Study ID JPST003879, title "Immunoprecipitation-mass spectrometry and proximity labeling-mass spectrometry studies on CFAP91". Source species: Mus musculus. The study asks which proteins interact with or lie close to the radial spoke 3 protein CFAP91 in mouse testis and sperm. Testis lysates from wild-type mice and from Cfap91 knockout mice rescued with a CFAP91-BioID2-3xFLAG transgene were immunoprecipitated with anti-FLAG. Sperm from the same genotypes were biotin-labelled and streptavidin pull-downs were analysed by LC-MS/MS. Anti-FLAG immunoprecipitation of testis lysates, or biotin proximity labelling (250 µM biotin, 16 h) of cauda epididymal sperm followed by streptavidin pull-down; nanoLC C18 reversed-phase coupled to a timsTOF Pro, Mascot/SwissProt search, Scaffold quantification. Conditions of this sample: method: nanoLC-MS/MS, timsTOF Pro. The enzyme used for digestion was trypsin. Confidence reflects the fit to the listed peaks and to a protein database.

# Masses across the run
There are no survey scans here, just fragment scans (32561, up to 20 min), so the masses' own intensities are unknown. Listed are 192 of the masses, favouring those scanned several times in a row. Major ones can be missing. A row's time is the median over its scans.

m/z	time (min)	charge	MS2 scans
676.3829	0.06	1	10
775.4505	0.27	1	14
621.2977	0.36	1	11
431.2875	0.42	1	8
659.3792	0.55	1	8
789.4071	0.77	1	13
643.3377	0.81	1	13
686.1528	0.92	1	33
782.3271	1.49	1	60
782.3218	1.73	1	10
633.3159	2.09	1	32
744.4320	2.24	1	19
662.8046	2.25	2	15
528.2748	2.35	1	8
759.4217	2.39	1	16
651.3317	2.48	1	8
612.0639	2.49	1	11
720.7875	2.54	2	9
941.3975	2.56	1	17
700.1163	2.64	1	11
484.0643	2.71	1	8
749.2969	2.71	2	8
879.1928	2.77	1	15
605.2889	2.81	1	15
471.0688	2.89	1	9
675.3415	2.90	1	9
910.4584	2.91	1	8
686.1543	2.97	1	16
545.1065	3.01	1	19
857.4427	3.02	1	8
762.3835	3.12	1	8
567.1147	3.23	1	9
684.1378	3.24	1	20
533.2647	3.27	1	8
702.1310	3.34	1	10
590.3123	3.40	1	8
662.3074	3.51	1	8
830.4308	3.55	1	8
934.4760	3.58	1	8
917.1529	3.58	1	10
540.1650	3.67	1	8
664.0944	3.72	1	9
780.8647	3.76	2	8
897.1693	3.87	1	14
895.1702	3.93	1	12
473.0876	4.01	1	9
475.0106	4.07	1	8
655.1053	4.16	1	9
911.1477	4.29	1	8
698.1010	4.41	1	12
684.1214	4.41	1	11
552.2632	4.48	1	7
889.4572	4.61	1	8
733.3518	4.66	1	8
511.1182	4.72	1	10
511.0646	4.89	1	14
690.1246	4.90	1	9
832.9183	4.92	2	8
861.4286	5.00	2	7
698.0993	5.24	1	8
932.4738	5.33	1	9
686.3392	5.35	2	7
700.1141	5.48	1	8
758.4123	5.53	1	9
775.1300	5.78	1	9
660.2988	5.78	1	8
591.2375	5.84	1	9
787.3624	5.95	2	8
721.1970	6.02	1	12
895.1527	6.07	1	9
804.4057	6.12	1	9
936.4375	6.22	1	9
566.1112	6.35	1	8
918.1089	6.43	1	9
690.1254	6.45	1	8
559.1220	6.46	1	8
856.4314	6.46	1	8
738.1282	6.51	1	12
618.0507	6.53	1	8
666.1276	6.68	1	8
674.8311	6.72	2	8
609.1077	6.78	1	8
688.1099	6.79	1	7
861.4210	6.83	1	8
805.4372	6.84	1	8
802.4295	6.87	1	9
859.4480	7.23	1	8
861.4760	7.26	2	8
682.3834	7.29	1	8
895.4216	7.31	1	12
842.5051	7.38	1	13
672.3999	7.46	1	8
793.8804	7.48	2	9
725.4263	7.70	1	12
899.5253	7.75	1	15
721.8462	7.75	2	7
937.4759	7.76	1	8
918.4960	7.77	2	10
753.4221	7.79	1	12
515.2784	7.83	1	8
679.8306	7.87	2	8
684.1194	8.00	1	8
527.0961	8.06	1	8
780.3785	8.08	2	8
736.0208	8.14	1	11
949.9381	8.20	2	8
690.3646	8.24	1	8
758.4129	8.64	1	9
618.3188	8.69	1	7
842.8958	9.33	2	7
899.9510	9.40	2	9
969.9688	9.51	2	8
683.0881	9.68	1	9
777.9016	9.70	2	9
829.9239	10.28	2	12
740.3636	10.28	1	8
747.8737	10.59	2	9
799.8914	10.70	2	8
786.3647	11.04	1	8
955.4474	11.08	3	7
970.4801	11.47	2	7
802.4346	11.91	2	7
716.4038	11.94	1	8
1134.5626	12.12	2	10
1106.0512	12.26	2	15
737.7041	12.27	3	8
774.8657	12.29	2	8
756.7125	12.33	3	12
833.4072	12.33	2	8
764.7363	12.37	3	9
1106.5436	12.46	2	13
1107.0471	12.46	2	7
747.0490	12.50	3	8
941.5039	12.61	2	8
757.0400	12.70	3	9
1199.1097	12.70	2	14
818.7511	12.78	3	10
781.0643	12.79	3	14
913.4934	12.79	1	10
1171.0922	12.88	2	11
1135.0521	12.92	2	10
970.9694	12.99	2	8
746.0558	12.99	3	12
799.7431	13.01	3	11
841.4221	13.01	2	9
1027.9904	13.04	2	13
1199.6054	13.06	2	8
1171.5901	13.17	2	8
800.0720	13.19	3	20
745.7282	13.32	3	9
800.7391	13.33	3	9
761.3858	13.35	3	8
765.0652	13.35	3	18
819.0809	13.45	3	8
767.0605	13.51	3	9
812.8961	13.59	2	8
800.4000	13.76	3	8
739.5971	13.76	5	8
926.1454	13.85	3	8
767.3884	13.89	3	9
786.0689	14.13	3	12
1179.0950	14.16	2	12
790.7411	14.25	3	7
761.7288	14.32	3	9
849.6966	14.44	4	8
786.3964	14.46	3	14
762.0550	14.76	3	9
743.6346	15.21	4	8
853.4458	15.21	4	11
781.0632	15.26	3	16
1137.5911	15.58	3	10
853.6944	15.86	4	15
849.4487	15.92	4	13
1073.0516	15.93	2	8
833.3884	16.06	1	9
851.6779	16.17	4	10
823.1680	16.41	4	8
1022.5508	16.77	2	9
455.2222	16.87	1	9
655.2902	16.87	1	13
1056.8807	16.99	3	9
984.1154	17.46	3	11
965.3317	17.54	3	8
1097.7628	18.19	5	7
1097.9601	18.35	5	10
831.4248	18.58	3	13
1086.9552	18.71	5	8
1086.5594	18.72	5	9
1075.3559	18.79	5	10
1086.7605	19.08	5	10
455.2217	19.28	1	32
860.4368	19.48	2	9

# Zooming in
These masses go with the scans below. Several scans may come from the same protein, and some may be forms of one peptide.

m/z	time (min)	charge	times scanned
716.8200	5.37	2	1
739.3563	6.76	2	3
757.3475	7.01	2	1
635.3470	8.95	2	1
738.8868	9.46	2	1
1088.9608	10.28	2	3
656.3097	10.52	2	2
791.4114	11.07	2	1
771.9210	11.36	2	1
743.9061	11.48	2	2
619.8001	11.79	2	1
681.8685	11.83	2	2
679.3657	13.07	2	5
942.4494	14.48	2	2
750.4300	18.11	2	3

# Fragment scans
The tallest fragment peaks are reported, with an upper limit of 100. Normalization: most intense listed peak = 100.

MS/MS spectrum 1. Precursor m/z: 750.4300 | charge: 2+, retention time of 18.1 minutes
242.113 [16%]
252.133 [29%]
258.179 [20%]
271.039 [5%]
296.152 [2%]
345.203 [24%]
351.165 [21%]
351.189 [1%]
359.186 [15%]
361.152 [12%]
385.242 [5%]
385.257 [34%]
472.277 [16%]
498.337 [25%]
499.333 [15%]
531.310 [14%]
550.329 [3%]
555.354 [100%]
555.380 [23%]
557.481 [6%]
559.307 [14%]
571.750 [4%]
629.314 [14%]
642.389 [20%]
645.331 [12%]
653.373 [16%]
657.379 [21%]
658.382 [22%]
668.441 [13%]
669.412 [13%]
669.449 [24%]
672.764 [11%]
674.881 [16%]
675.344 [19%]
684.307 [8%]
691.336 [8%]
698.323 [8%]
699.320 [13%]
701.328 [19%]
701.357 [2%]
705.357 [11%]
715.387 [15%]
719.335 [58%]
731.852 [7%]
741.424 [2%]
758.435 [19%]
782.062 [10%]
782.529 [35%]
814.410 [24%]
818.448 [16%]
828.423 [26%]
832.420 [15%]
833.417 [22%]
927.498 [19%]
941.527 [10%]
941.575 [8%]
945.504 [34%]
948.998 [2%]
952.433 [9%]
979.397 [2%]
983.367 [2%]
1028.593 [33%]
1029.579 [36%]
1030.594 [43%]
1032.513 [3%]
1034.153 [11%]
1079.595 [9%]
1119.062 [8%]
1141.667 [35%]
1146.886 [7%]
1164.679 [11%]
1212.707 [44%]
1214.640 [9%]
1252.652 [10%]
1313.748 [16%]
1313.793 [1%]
What each peak is: 385.257 = y3 | 498.337 = y4 | 555.354 = y5 | 668.441 = y6 | 1028.593 = y9 | 1141.667 = y10 | 1212.707 = y11 | 1313.748 = y12 | 657.379 = y12++ | 359.186 = b4 | 472.277 = b5 | 559.307 = b6 | 719.335 = b7 | 832.420 = b8 | 945.504 = b9 | 701.328 = b7-H2O | 814.410 = b8-H2O | 927.498 = b9-H2O | 531.310 = a6 | 691.336 = a7 | 741.424 = precursor-H2O++ | 361.152 = int(LSC(+57.02))
Ranked matches:
#1 VSTALSC(+57.02)LLGLPLR [confident, 99%]
Protein: RNA 3'-terminal phosphate cyclase (RtcA, Q9D7H3)

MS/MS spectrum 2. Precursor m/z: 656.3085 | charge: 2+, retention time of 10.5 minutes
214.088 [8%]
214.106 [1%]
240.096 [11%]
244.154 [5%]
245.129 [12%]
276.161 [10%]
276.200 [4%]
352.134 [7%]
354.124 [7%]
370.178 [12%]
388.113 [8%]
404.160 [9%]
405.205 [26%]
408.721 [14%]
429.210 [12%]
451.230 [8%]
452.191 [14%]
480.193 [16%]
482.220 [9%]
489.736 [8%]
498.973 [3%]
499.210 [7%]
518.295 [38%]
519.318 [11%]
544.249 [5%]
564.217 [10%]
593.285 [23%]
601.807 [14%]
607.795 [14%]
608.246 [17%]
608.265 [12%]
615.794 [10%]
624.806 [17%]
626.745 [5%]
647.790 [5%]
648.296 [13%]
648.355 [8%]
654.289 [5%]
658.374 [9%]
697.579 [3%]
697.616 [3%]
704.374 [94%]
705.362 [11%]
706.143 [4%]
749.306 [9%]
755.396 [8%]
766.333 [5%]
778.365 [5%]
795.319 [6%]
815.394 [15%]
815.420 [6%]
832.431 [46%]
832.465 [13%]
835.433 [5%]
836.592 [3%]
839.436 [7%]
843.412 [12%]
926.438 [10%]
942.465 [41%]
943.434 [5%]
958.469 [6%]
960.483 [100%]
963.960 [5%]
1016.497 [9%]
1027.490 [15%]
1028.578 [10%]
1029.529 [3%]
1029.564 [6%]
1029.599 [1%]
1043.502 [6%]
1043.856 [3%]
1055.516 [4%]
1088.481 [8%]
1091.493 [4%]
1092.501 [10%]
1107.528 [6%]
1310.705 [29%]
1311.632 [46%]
What each peak is: 405.205 = y3 | 518.295 = y4 | 704.374 = y5 | 832.431 = y6 | 960.483 = y7 | 1107.528 = y8 | 352.134 = b2 | 480.193 = b3 | 608.246 = b4 | 544.249 = b4-CH4SO | 843.412 = b6-CH4SO | 452.191 = a3 | 647.790 = precursor-NH3++ | 404.160 = int(M(+15.99)QQ) | 429.210 = int(WLE)
Ranked matches:
#1 (+57.02)-FM(+15.99)QQWLETR [probable, 90%]
Protein: Acylphosphatase-1 (Acyp1, P56376)

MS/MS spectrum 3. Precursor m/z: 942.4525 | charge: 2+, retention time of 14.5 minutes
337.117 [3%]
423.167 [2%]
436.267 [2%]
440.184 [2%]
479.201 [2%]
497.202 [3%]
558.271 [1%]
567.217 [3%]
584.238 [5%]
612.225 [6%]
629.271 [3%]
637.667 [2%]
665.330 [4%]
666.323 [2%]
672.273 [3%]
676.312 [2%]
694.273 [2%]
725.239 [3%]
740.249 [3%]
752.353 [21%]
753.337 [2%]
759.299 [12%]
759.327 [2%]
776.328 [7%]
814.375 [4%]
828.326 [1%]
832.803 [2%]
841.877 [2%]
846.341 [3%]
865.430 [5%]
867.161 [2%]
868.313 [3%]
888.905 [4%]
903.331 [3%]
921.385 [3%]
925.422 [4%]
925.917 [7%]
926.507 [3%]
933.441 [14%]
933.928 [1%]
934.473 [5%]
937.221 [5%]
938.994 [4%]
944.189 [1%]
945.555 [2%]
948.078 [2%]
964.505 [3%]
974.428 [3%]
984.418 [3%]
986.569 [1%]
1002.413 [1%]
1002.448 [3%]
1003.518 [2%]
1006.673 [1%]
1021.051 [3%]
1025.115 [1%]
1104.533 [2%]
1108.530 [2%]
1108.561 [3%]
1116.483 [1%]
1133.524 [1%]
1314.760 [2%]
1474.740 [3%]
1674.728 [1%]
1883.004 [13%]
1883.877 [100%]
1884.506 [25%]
What each peak is: 665.330 = y5 | 752.353 = y6 | 865.430 = y7 | 964.505 = y8 | 1108.561 = y10 | 814.375 = y15++ | 629.271 = b6 | 776.328 = b7 | 1003.518 = y9-H2O | 440.184 = b4-H2O | 497.202 = b5-H2O | 612.225 = b6-NH3 | 759.299 = b7-NH3 | 846.341 = b8-NH3 | 1002.413 = b10-NH3 | 933.441 = precursor-H2O++ | 933.928 = precursor-NH3++ | 1883.877 = precursor
Ranked matches:
#1 QQNSGNFSGVISDDLFR [probable, 90%]
Protein: Cholesterol side-chain cleavage enzyme, mitochondrial (Cyp11a1, Q9QZ82)

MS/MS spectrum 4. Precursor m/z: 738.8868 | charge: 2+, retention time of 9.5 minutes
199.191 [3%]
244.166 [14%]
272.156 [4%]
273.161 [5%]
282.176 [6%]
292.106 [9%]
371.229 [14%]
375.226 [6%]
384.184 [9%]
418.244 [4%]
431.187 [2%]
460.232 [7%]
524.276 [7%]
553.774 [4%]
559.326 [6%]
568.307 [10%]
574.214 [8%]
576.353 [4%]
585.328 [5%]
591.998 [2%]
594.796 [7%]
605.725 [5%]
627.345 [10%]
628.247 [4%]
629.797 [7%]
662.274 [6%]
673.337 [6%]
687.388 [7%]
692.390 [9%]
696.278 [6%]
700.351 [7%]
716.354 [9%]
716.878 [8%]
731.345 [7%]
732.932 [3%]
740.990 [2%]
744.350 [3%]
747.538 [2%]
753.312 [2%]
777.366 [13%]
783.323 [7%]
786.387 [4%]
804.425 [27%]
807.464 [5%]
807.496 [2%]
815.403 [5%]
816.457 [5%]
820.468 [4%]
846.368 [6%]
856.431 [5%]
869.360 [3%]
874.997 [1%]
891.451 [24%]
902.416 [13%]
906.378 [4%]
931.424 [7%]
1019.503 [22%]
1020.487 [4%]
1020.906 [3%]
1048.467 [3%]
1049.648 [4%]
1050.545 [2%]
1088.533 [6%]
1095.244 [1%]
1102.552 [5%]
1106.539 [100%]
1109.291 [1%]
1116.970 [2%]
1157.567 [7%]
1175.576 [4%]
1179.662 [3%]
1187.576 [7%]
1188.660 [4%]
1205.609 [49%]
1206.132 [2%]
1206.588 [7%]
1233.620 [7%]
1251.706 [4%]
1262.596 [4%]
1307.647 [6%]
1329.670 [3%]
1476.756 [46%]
What each peak is: 804.425 = y7 | 891.451 = y8 | 1019.503 = y9 | 1106.539 = y10 | 553.774 = y10++ | 1205.609 = y11 | 272.156 = b2 | 371.229 = b3 | 902.416 = b8 | 1088.533 = y10-H2O | 594.796 = y11-NH3++ | 568.307 = b5-H2O | 244.166 = a2 | 1476.756 = precursor
Ranked matches:
#1 (+57.02)-TLVSQSNDLSSLR [likely, 65%]
Protein: Sperm acrosome-associated protein 9 (Spaca9, Q7TPM5), if the peptide is right

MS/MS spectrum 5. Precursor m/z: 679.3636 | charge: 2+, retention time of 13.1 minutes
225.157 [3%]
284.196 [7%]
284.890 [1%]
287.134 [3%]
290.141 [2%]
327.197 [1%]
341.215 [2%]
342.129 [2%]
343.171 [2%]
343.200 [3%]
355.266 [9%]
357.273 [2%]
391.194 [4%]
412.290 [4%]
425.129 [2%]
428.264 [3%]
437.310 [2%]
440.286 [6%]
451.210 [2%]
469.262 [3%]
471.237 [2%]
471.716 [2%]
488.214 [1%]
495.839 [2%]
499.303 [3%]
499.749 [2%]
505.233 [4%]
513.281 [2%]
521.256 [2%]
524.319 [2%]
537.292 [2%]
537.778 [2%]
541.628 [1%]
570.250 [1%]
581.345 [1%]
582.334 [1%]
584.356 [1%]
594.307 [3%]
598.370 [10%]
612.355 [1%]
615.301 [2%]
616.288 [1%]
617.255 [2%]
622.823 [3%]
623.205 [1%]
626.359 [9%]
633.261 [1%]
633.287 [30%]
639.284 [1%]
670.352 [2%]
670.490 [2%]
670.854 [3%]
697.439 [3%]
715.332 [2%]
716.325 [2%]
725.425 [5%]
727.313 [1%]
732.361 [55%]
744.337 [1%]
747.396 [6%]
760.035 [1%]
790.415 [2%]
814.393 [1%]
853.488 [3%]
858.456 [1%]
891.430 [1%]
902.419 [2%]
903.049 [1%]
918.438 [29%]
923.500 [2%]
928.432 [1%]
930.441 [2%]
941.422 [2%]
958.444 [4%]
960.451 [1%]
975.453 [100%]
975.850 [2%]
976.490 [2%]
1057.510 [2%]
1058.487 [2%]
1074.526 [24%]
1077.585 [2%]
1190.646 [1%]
What each peak is: 290.141 = y2 | 391.194 = y3 | 505.233 = y4 | 633.287 = y5 | 732.361 = y6 | 918.438 = y7 | 975.453 = y8 | 1074.526 = y9 | 537.778 = y9++ | 594.307 = y10++ | 622.823 = y11++ | 284.196 = b3 | 440.286 = b5 | 626.359 = b6 | 725.425 = b7 | 853.488 = b8 | 488.214 = y4-NH3 | 715.332 = y6-NH3 | 451.210 = y7-NH3++ | 958.444 = y8-NH3 | 1057.510 = y9-NH3 | 412.290 = a5 | 598.370 = a6 | 697.439 = a7 | 670.352 = precursor-H2O++ | 670.854 = precursor-NH3++ | 343.171 = int(VGW)
Ranked matches:
#1 LGLVGWVQNTDR [confident, 99%]
Protein: Acylphosphatase-1 (Acyp1, P56376)

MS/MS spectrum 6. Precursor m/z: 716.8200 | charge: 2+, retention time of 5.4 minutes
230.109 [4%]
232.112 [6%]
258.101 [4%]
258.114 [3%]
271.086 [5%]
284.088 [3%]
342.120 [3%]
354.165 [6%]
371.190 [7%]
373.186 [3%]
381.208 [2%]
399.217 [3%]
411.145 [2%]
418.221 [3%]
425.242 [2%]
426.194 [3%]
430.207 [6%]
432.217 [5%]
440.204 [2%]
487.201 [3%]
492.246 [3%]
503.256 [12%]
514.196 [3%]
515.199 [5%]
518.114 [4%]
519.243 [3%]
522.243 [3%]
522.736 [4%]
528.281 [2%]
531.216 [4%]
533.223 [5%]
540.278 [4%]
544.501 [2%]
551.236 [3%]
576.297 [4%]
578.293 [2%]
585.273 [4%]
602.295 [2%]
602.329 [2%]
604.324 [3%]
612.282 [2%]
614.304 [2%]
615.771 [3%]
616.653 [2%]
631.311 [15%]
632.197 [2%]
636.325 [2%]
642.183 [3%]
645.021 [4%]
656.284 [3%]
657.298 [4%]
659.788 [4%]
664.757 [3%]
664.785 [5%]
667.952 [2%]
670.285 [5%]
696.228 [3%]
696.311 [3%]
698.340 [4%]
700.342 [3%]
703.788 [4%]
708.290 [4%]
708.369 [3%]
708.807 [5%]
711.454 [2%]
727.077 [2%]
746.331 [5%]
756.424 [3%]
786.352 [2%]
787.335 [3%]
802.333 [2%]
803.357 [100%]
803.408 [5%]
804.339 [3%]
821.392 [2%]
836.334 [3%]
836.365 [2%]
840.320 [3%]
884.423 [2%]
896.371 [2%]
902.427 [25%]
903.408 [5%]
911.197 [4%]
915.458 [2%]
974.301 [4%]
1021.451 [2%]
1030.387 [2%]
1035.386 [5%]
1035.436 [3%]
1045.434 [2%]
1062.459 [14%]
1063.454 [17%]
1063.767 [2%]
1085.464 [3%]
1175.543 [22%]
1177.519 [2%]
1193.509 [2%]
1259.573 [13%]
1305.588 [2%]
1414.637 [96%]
What each peak is: 432.217 = y3 | 503.256 = y4 | 631.311 = y5 | 746.331 = y6 | 803.357 = y7 | 902.427 = y8 | 1062.459 = y9 | 1175.543 = y10 | 371.190 = b3 | 531.216 = b4 | 802.333 = b7 | 884.423 = y8-H2O | 1045.434 = y9-NH3 | 354.165 = b3-NH3 | 514.196 = b4-NH3 | 612.282 = b5-H2O | 670.285 = b6-NH3 | 230.109 = a2 | 373.186 = int(LC(+57.02)V) | 430.207 = int(LC(+57.02)VG) | 1063.454 = y9 M+1
Ranked matches:
#1 QELC(+57.02)VGDQAQER [confident, 99%]
Protein: Actin-related protein T3 (Actrt3, Q8BXF8)

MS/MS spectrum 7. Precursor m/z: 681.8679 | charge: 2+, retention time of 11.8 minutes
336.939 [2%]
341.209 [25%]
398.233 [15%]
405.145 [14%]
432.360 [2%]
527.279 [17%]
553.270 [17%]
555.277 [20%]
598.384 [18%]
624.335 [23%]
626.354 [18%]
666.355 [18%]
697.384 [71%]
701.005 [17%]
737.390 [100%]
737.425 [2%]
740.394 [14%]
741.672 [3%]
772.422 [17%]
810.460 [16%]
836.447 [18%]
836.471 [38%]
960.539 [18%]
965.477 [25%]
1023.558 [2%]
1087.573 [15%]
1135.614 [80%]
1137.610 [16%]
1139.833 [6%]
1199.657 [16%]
What each peak is: 553.270 = y5 | 666.355 = y6 | 737.390 = y7 | 836.471 = y8 | 1135.614 = y11 | 398.233 = b4 | 527.279 = b5 | 626.354 = b6 | 697.384 = b7 | 810.460 = b8
Ranked matches:
#1 (+57.02)-AVLGEVALYSGAR [likely, 75%]
Protein: Valine--tRNA ligase (Vars1, Q9Z1Q9), if the peptide is right

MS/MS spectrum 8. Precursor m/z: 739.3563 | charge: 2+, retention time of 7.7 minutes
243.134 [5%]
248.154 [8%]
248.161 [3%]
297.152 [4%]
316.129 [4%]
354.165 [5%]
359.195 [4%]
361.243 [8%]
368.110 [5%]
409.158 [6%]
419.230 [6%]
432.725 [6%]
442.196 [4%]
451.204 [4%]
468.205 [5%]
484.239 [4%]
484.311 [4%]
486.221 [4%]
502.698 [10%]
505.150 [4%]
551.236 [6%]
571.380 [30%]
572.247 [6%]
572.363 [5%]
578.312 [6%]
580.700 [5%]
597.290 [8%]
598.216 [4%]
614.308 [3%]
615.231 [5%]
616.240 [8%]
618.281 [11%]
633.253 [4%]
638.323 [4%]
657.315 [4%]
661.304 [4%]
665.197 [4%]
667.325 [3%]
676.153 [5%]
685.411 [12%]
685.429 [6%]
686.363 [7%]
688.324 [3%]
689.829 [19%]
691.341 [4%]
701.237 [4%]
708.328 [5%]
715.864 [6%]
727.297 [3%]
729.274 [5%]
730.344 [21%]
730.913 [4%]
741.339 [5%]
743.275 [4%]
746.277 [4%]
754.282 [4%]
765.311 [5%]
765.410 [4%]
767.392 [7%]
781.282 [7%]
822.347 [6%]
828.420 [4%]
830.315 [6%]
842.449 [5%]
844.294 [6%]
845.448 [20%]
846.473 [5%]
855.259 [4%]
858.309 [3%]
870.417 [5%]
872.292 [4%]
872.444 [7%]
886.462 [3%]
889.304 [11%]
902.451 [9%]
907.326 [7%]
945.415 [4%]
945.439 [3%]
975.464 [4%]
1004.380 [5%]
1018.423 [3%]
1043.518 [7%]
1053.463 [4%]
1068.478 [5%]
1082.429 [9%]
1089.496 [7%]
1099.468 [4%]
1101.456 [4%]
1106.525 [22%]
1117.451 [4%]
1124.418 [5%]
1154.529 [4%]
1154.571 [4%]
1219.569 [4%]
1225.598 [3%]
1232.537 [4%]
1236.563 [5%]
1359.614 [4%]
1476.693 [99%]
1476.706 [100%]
What each peak is: 248.161 = y2 | 361.243 = y3 | 571.380 = y5 | 685.429 = y6 | 845.448 = y7 | 1106.525 = y9 | 618.281 = y10++ | 243.134 = b2 | 486.221 = b4 | 633.253 = b5 | 907.326 = b7 | 1004.380 = b8 | 1117.451 = b9 | 828.420 = y7-NH3 | 975.464 = y8-NH3 | 1089.496 = y9-NH3 | 354.165 = b3-H2O | 468.205 = b4-H2O | 616.240 = b5-NH3 | 889.304 = b7-H2O | 1053.463 = b9-CH4SO | 1099.468 = b9-H2O | 730.344 = precursor-H2O++
Ranked matches:
#1 ELENM(+15.99)C(+57.02)NPIITK [confident, 99%]
Protein: Heat shock 70 kDa protein 1-like (Hspa1l, P16627)

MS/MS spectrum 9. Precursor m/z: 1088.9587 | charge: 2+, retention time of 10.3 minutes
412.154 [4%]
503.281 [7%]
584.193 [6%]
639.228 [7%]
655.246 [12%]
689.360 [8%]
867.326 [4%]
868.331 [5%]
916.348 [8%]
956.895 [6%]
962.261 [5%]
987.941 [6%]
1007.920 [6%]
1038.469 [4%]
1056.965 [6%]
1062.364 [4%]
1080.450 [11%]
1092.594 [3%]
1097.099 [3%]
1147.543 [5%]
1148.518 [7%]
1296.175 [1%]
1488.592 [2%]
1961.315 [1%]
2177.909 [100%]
What each peak is: 503.281 = y4 | 689.360 = y5 | 1147.543 = y9 | 956.895 = y16++ | 412.154 = b3 | 584.193 = b5 | 655.246 = b6 | 867.326 = b8 | 1056.965 = precursor-CH4SO++ | 1080.450 = precursor-NH3++
Ranked matches:
#1 YTM(+15.99)GDAPDYDQSQWLNEK [probable, 90%]
Protein: Glutathione S-transferase Mu 7 (Gstm7, Q80W21)

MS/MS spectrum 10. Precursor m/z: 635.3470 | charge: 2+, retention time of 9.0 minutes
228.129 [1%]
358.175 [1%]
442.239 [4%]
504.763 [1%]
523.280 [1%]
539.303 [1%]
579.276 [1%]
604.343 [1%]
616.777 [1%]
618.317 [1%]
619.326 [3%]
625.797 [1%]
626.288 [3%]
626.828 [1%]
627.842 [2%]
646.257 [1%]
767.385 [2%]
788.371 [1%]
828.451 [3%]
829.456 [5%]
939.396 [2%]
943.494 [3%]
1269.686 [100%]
What each peak is: 618.317 = y5 | 828.451 = y7 | 943.494 = y8 | 442.239 = b3 | 539.303 = b4 | 626.828 = precursor-NH3++ | 1269.686 = precursor
Ranked matches:
#1 (+57.02)-RLDPINLTDR [unlikely, 35%]
Protein: RNA 3'-terminal phosphate cyclase (RtcA, Q9D7H3), if the peptide is right

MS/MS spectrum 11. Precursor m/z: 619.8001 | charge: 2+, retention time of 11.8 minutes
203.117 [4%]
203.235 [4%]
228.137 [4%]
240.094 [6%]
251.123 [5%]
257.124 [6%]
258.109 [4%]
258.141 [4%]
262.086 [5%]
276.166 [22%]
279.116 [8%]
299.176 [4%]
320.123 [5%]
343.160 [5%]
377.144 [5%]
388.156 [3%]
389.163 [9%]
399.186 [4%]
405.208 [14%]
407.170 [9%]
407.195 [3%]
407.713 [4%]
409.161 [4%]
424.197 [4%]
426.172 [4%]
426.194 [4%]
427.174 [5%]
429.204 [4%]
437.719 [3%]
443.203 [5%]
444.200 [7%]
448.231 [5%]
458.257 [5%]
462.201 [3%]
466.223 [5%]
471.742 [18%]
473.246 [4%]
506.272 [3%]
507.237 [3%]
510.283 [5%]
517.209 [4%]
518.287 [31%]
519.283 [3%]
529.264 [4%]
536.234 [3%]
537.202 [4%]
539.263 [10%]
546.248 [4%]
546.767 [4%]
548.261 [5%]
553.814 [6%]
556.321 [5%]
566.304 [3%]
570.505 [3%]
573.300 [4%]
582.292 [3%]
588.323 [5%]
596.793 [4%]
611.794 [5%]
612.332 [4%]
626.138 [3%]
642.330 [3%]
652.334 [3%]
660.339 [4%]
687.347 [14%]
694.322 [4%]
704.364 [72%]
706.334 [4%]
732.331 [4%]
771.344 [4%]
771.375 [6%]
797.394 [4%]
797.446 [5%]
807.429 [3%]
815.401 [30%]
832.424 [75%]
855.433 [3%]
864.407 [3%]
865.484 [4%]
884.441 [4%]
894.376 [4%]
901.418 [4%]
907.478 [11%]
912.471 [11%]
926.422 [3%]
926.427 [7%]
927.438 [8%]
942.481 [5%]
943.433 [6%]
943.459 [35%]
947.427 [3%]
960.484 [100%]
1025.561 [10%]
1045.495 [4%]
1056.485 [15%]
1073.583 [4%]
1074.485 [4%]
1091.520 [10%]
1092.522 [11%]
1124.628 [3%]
Against scan 2, the neutral mass is about 73.02 Da lighter. The peaks in common include that scan's y3, y4, y5, y6 and y7. Moved by the same mass: that scan's b2 to 279.116, b3 to 407.170.
What each peak is: 276.166 = y2 | 405.208 = y3 | 518.287 = y4 | 704.364 = y5 | 832.424 = y6 | 960.484 = y7 | 1091.520 = y8 | 279.116 = b2 | 407.170 = b3 | 687.347 = y5-NH3 | 815.401 = y6-NH3 | 407.713 = y6-H2O++ | 942.481 = y7-H2O | 943.459 = y7-NH3 | 471.742 = y7-H2O++ | 1074.485 = y8-NH3 | 389.163 = b3-H2O | 517.209 = b4-H2O | 251.123 = a2 | 257.124 = int(QQ) | 443.203 = int(QQW) | 1092.522 = y8 M+1
Ranked matches:
#1 FMQQWLETR [confident, 99%]
Protein: Acylphosphatase-1 (Acyp1, P56376)

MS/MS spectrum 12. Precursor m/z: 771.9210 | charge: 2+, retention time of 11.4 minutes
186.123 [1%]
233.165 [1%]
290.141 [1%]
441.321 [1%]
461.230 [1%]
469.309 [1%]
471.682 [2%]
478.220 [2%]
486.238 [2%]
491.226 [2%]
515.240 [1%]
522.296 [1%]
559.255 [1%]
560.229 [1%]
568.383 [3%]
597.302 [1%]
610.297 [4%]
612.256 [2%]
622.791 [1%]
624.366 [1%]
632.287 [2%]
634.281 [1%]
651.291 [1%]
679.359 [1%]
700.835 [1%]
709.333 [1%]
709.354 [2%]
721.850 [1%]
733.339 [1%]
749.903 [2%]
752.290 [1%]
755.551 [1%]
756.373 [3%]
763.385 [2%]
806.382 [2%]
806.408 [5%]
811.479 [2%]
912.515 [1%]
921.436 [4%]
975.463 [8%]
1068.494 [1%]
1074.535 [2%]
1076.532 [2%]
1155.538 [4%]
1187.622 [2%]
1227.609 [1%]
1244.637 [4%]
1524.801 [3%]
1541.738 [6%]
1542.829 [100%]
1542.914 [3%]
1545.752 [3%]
What each peak is: 290.141 = y2 | 975.463 = y8 | 1074.535 = y9 | 1187.622 = y10 | 1244.637 = y11 | 679.359 = y12++ | 186.123 = b1 | 469.309 = b4 | 568.383 = b5 | 811.479 = b7 | 1227.609 = y11-NH3 | 441.321 = a4 | 1542.829 = precursor
Ranked matches:
#1 (+57.02)-KLGLVGWVQNTDR [unlikely, 25%]
#2 K(+57.02)LGLVGWVQNTDR [unlikely, 15%]
Same sequence; the site is what is uncertain.
Protein: Acylphosphatase-1 (Acyp1, P56376), if the peptide is right

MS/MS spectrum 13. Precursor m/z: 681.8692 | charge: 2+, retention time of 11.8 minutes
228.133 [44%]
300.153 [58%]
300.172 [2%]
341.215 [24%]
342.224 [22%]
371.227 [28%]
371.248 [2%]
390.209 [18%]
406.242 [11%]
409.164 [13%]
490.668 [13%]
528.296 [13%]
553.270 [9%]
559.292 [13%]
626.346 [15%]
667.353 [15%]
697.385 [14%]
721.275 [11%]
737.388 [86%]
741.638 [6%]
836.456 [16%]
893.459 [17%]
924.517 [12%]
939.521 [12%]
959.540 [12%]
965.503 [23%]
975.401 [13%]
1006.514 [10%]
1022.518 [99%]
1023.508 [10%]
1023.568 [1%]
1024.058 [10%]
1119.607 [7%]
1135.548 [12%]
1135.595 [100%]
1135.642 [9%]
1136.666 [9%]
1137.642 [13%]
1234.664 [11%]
What each peak is: 390.209 = y4 | 553.270 = y5 | 737.388 = y7 | 836.456 = y8 | 965.503 = y9 | 1022.518 = y10 | 1135.595 = y11 | 1234.664 = y12 | 228.133 = b2 | 341.215 = b3 | 626.346 = b6 | 697.385 = b7 | 559.292 = y11-H2O++ | 300.153 = int(LGE)
Ranked matches:
#1 (+57.02)-AVLGEVALYSGAR [probable, 85%]
Protein: Valine--tRNA ligase (Vars1, Q9Z1Q9)

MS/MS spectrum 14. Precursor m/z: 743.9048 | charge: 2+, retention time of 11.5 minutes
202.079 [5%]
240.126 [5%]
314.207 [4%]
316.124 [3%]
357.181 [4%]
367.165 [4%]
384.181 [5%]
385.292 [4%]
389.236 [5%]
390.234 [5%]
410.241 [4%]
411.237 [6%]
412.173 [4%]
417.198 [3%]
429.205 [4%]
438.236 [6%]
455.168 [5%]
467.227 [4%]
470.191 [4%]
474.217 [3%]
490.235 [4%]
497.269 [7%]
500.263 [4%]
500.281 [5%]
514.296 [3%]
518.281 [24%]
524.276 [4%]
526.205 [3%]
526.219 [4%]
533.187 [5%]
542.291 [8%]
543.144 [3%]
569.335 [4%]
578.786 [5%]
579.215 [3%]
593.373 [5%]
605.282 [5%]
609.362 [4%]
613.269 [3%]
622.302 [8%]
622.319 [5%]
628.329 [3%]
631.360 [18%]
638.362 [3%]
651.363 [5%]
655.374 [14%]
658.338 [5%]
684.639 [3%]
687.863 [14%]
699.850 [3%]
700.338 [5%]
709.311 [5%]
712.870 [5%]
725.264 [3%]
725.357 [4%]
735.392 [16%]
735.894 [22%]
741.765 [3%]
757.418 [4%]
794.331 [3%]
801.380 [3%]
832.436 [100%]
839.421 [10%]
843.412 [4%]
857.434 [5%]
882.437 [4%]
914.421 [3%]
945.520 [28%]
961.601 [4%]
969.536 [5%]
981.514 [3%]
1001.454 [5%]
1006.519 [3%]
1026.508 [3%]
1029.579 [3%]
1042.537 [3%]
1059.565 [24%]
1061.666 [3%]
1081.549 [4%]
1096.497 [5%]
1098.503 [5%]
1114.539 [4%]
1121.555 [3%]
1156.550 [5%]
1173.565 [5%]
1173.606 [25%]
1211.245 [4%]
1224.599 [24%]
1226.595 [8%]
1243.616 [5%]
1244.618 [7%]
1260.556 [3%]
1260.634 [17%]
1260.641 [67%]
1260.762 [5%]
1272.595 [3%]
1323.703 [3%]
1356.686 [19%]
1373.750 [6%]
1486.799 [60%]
What each peak is: 389.236 = y3 | 518.281 = y4 | 631.360 = y5 | 832.436 = y7 | 945.520 = y8 | 1059.565 = y9 | 1173.606 = y10 | 1260.641 = y11 | 314.207 = b3 | 542.291 = b5 | 655.374 = b6 | 969.536 = b9 | 500.263 = y4-H2O | 1042.537 = y9-NH3 | 578.786 = y10-NH3++ | 1243.616 = y11-NH3 | 1356.686 = y12-NH3 | 410.241 = b4-H2O | 524.276 = b5-H2O | 839.421 = b8-NH3 | 1081.549 = b10-NH3 | 514.296 = a5 | 735.392 = precursor-NH3++ | 1486.799 = precursor | 316.124 = int(SNN) | 429.205 = int(ISNN) | 735.894 = precursor-NH3++ M+1 | 1244.618 = y11-NH3 M+1
Ranked matches:
#1 IISNNLSNIEELK [confident, 99%]
Protein: Pyruvate dehydrogenase E1 component subunit alpha, testis-specific form, mitochondrial (Pdha2, P35487)

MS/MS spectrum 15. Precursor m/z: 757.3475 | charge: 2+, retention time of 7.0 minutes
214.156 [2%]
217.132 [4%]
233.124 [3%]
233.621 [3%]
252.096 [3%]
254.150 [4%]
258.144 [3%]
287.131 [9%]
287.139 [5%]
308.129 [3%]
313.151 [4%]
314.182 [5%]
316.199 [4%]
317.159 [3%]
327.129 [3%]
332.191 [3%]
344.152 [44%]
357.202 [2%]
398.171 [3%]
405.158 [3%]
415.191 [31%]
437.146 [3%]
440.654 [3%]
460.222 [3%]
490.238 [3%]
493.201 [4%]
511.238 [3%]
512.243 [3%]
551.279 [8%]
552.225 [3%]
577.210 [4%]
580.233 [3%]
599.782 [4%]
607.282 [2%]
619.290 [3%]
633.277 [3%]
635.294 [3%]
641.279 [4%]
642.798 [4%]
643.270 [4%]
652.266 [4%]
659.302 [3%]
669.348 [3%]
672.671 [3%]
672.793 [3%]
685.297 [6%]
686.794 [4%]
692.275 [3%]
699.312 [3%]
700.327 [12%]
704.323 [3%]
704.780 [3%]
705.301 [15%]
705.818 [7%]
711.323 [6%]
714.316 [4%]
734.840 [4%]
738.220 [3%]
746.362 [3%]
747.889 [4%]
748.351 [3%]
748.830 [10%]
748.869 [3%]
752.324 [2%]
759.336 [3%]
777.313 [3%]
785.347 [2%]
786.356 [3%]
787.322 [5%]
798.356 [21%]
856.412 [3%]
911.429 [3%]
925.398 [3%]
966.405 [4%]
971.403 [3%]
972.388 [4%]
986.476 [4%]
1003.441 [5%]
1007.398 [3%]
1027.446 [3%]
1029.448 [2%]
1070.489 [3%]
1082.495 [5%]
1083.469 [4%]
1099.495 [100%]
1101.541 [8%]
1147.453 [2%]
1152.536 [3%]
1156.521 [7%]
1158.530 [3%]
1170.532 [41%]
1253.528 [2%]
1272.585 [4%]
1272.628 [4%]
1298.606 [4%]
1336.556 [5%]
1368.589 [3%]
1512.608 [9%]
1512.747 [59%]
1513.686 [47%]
What each peak is: 332.191 = y3 | 711.323 = y6 | 798.356 = y7 | 1099.495 = y10 | 1170.532 = y11 | 1298.606 = y12 | 344.152 = b3 | 415.191 = b4 | 512.243 = b5 | 1253.528 = b12 | 314.182 = y3-H2O | 1152.536 = y11-H2O | 641.279 = y12-NH3++ | 327.129 = b3-NH3 | 398.171 = b4-NH3 | 699.312 = b7-NH3 | 785.347 = b8-H2O | 748.351 = precursor-H2O++ | 748.830 = precursor-NH3++ | 1513.686 = precursor
Ranked matches:
#1 (+57.02)-TGQAPGFSYTDANK [likely, 70%]
Protein: Cytochrome c, testis-specific (Cyct, P00015), if the peptide is right

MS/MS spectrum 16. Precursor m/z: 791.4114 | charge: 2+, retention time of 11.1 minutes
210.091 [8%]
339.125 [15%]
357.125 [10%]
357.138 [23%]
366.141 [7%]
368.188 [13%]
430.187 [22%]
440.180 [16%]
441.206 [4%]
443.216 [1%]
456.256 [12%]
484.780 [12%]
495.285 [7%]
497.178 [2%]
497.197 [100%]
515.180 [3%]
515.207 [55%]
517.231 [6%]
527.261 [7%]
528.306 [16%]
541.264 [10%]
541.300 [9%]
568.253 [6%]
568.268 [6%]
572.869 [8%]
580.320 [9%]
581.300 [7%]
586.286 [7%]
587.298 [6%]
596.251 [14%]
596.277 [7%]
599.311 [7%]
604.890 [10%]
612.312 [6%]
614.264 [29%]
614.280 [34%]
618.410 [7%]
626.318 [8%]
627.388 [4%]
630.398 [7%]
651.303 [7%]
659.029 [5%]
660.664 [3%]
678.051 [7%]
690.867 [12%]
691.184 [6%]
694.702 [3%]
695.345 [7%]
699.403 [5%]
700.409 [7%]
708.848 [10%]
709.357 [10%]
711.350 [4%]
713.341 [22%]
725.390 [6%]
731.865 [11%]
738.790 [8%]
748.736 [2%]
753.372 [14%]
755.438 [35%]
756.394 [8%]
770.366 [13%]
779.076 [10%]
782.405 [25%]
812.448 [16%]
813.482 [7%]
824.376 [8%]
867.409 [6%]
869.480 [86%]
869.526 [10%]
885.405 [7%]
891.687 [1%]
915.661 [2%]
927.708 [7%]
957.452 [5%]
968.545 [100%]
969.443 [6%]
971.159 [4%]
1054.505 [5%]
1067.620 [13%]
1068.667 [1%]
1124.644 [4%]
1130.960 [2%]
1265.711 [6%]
What each peak is: 528.306 = y6 | 627.388 = y7 | 755.438 = y9 | 812.448 = y10 | 869.480 = y11 | 968.545 = y12 | 484.780 = y12++ | 1067.620 = y13 | 1124.644 = y14 | 357.138 = b4 | 515.207 = b6 | 614.280 = b7 | 713.341 = b8 | 770.366 = b9 | 1054.505 = b13 | 690.867 = y17-NH3++ | 339.125 = b4-H2O | 440.180 = b5-H2O | 497.197 = b6-H2O | 596.277 = b7-H2O | 695.345 = b8-H2O | 782.405 = precursor-H2O++
Ranked matches:
#1 (+42.01)-AADGTGVVGGGAVGGGLPK [confident, 99%]
Protein: Choline/ethanolamine kinase (Chkb, O55229)

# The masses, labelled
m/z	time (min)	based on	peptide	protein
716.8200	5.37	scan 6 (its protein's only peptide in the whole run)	QELC(+57.02)VGDQAQER	Actrt3 (rests on one peptide)
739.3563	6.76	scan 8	ELENM(+15.99)C(+57.02)NPIITK	Hspa1l
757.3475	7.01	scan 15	(+57.02)-TGQAPGFSYTDANK (uncertain)	Cyct, if the peptide is right
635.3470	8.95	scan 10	(+57.02)-RLDPINLTDR (only a guess)	RtcA, if the peptide is right
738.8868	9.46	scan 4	(+57.02)-TLVSQSNDLSSLR (uncertain)	Spaca9, if the peptide is right
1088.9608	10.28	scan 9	YTM(+15.99)GDAPDYDQSQWLNEK	Gstm7
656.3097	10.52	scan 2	(+57.02)-FM(+15.99)QQWLETR	Acyp1
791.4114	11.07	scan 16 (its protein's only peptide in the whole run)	(+42.01)-AADGTGVVGGGAVGGGLPK	Chkb (rests on one peptide)
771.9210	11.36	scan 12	(+57.02)-KLGLVGWVQNTDR (only a guess)	Acyp1, if the peptide is right
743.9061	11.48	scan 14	IISNNLSNIEELK	Pdha2
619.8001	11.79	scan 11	FMQQWLETR	Acyp1
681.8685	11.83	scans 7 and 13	(+57.02)-AVLGEVALYSGAR	Vars1
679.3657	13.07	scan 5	LGLVGWVQNTDR	Acyp1
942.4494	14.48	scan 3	QQNSGNFSGVISDDLFR	Cyp11a1
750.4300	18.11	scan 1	VSTALSC(+57.02)LLGLPLR	RtcA

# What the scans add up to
- Scans 2, 5 and 11: 2 peptides of Acylphosphatase-1 (Acyp1, P56376). These scans cover residues 34-45 and 61-69 of its 99 residues. Scan 12 may belong here too.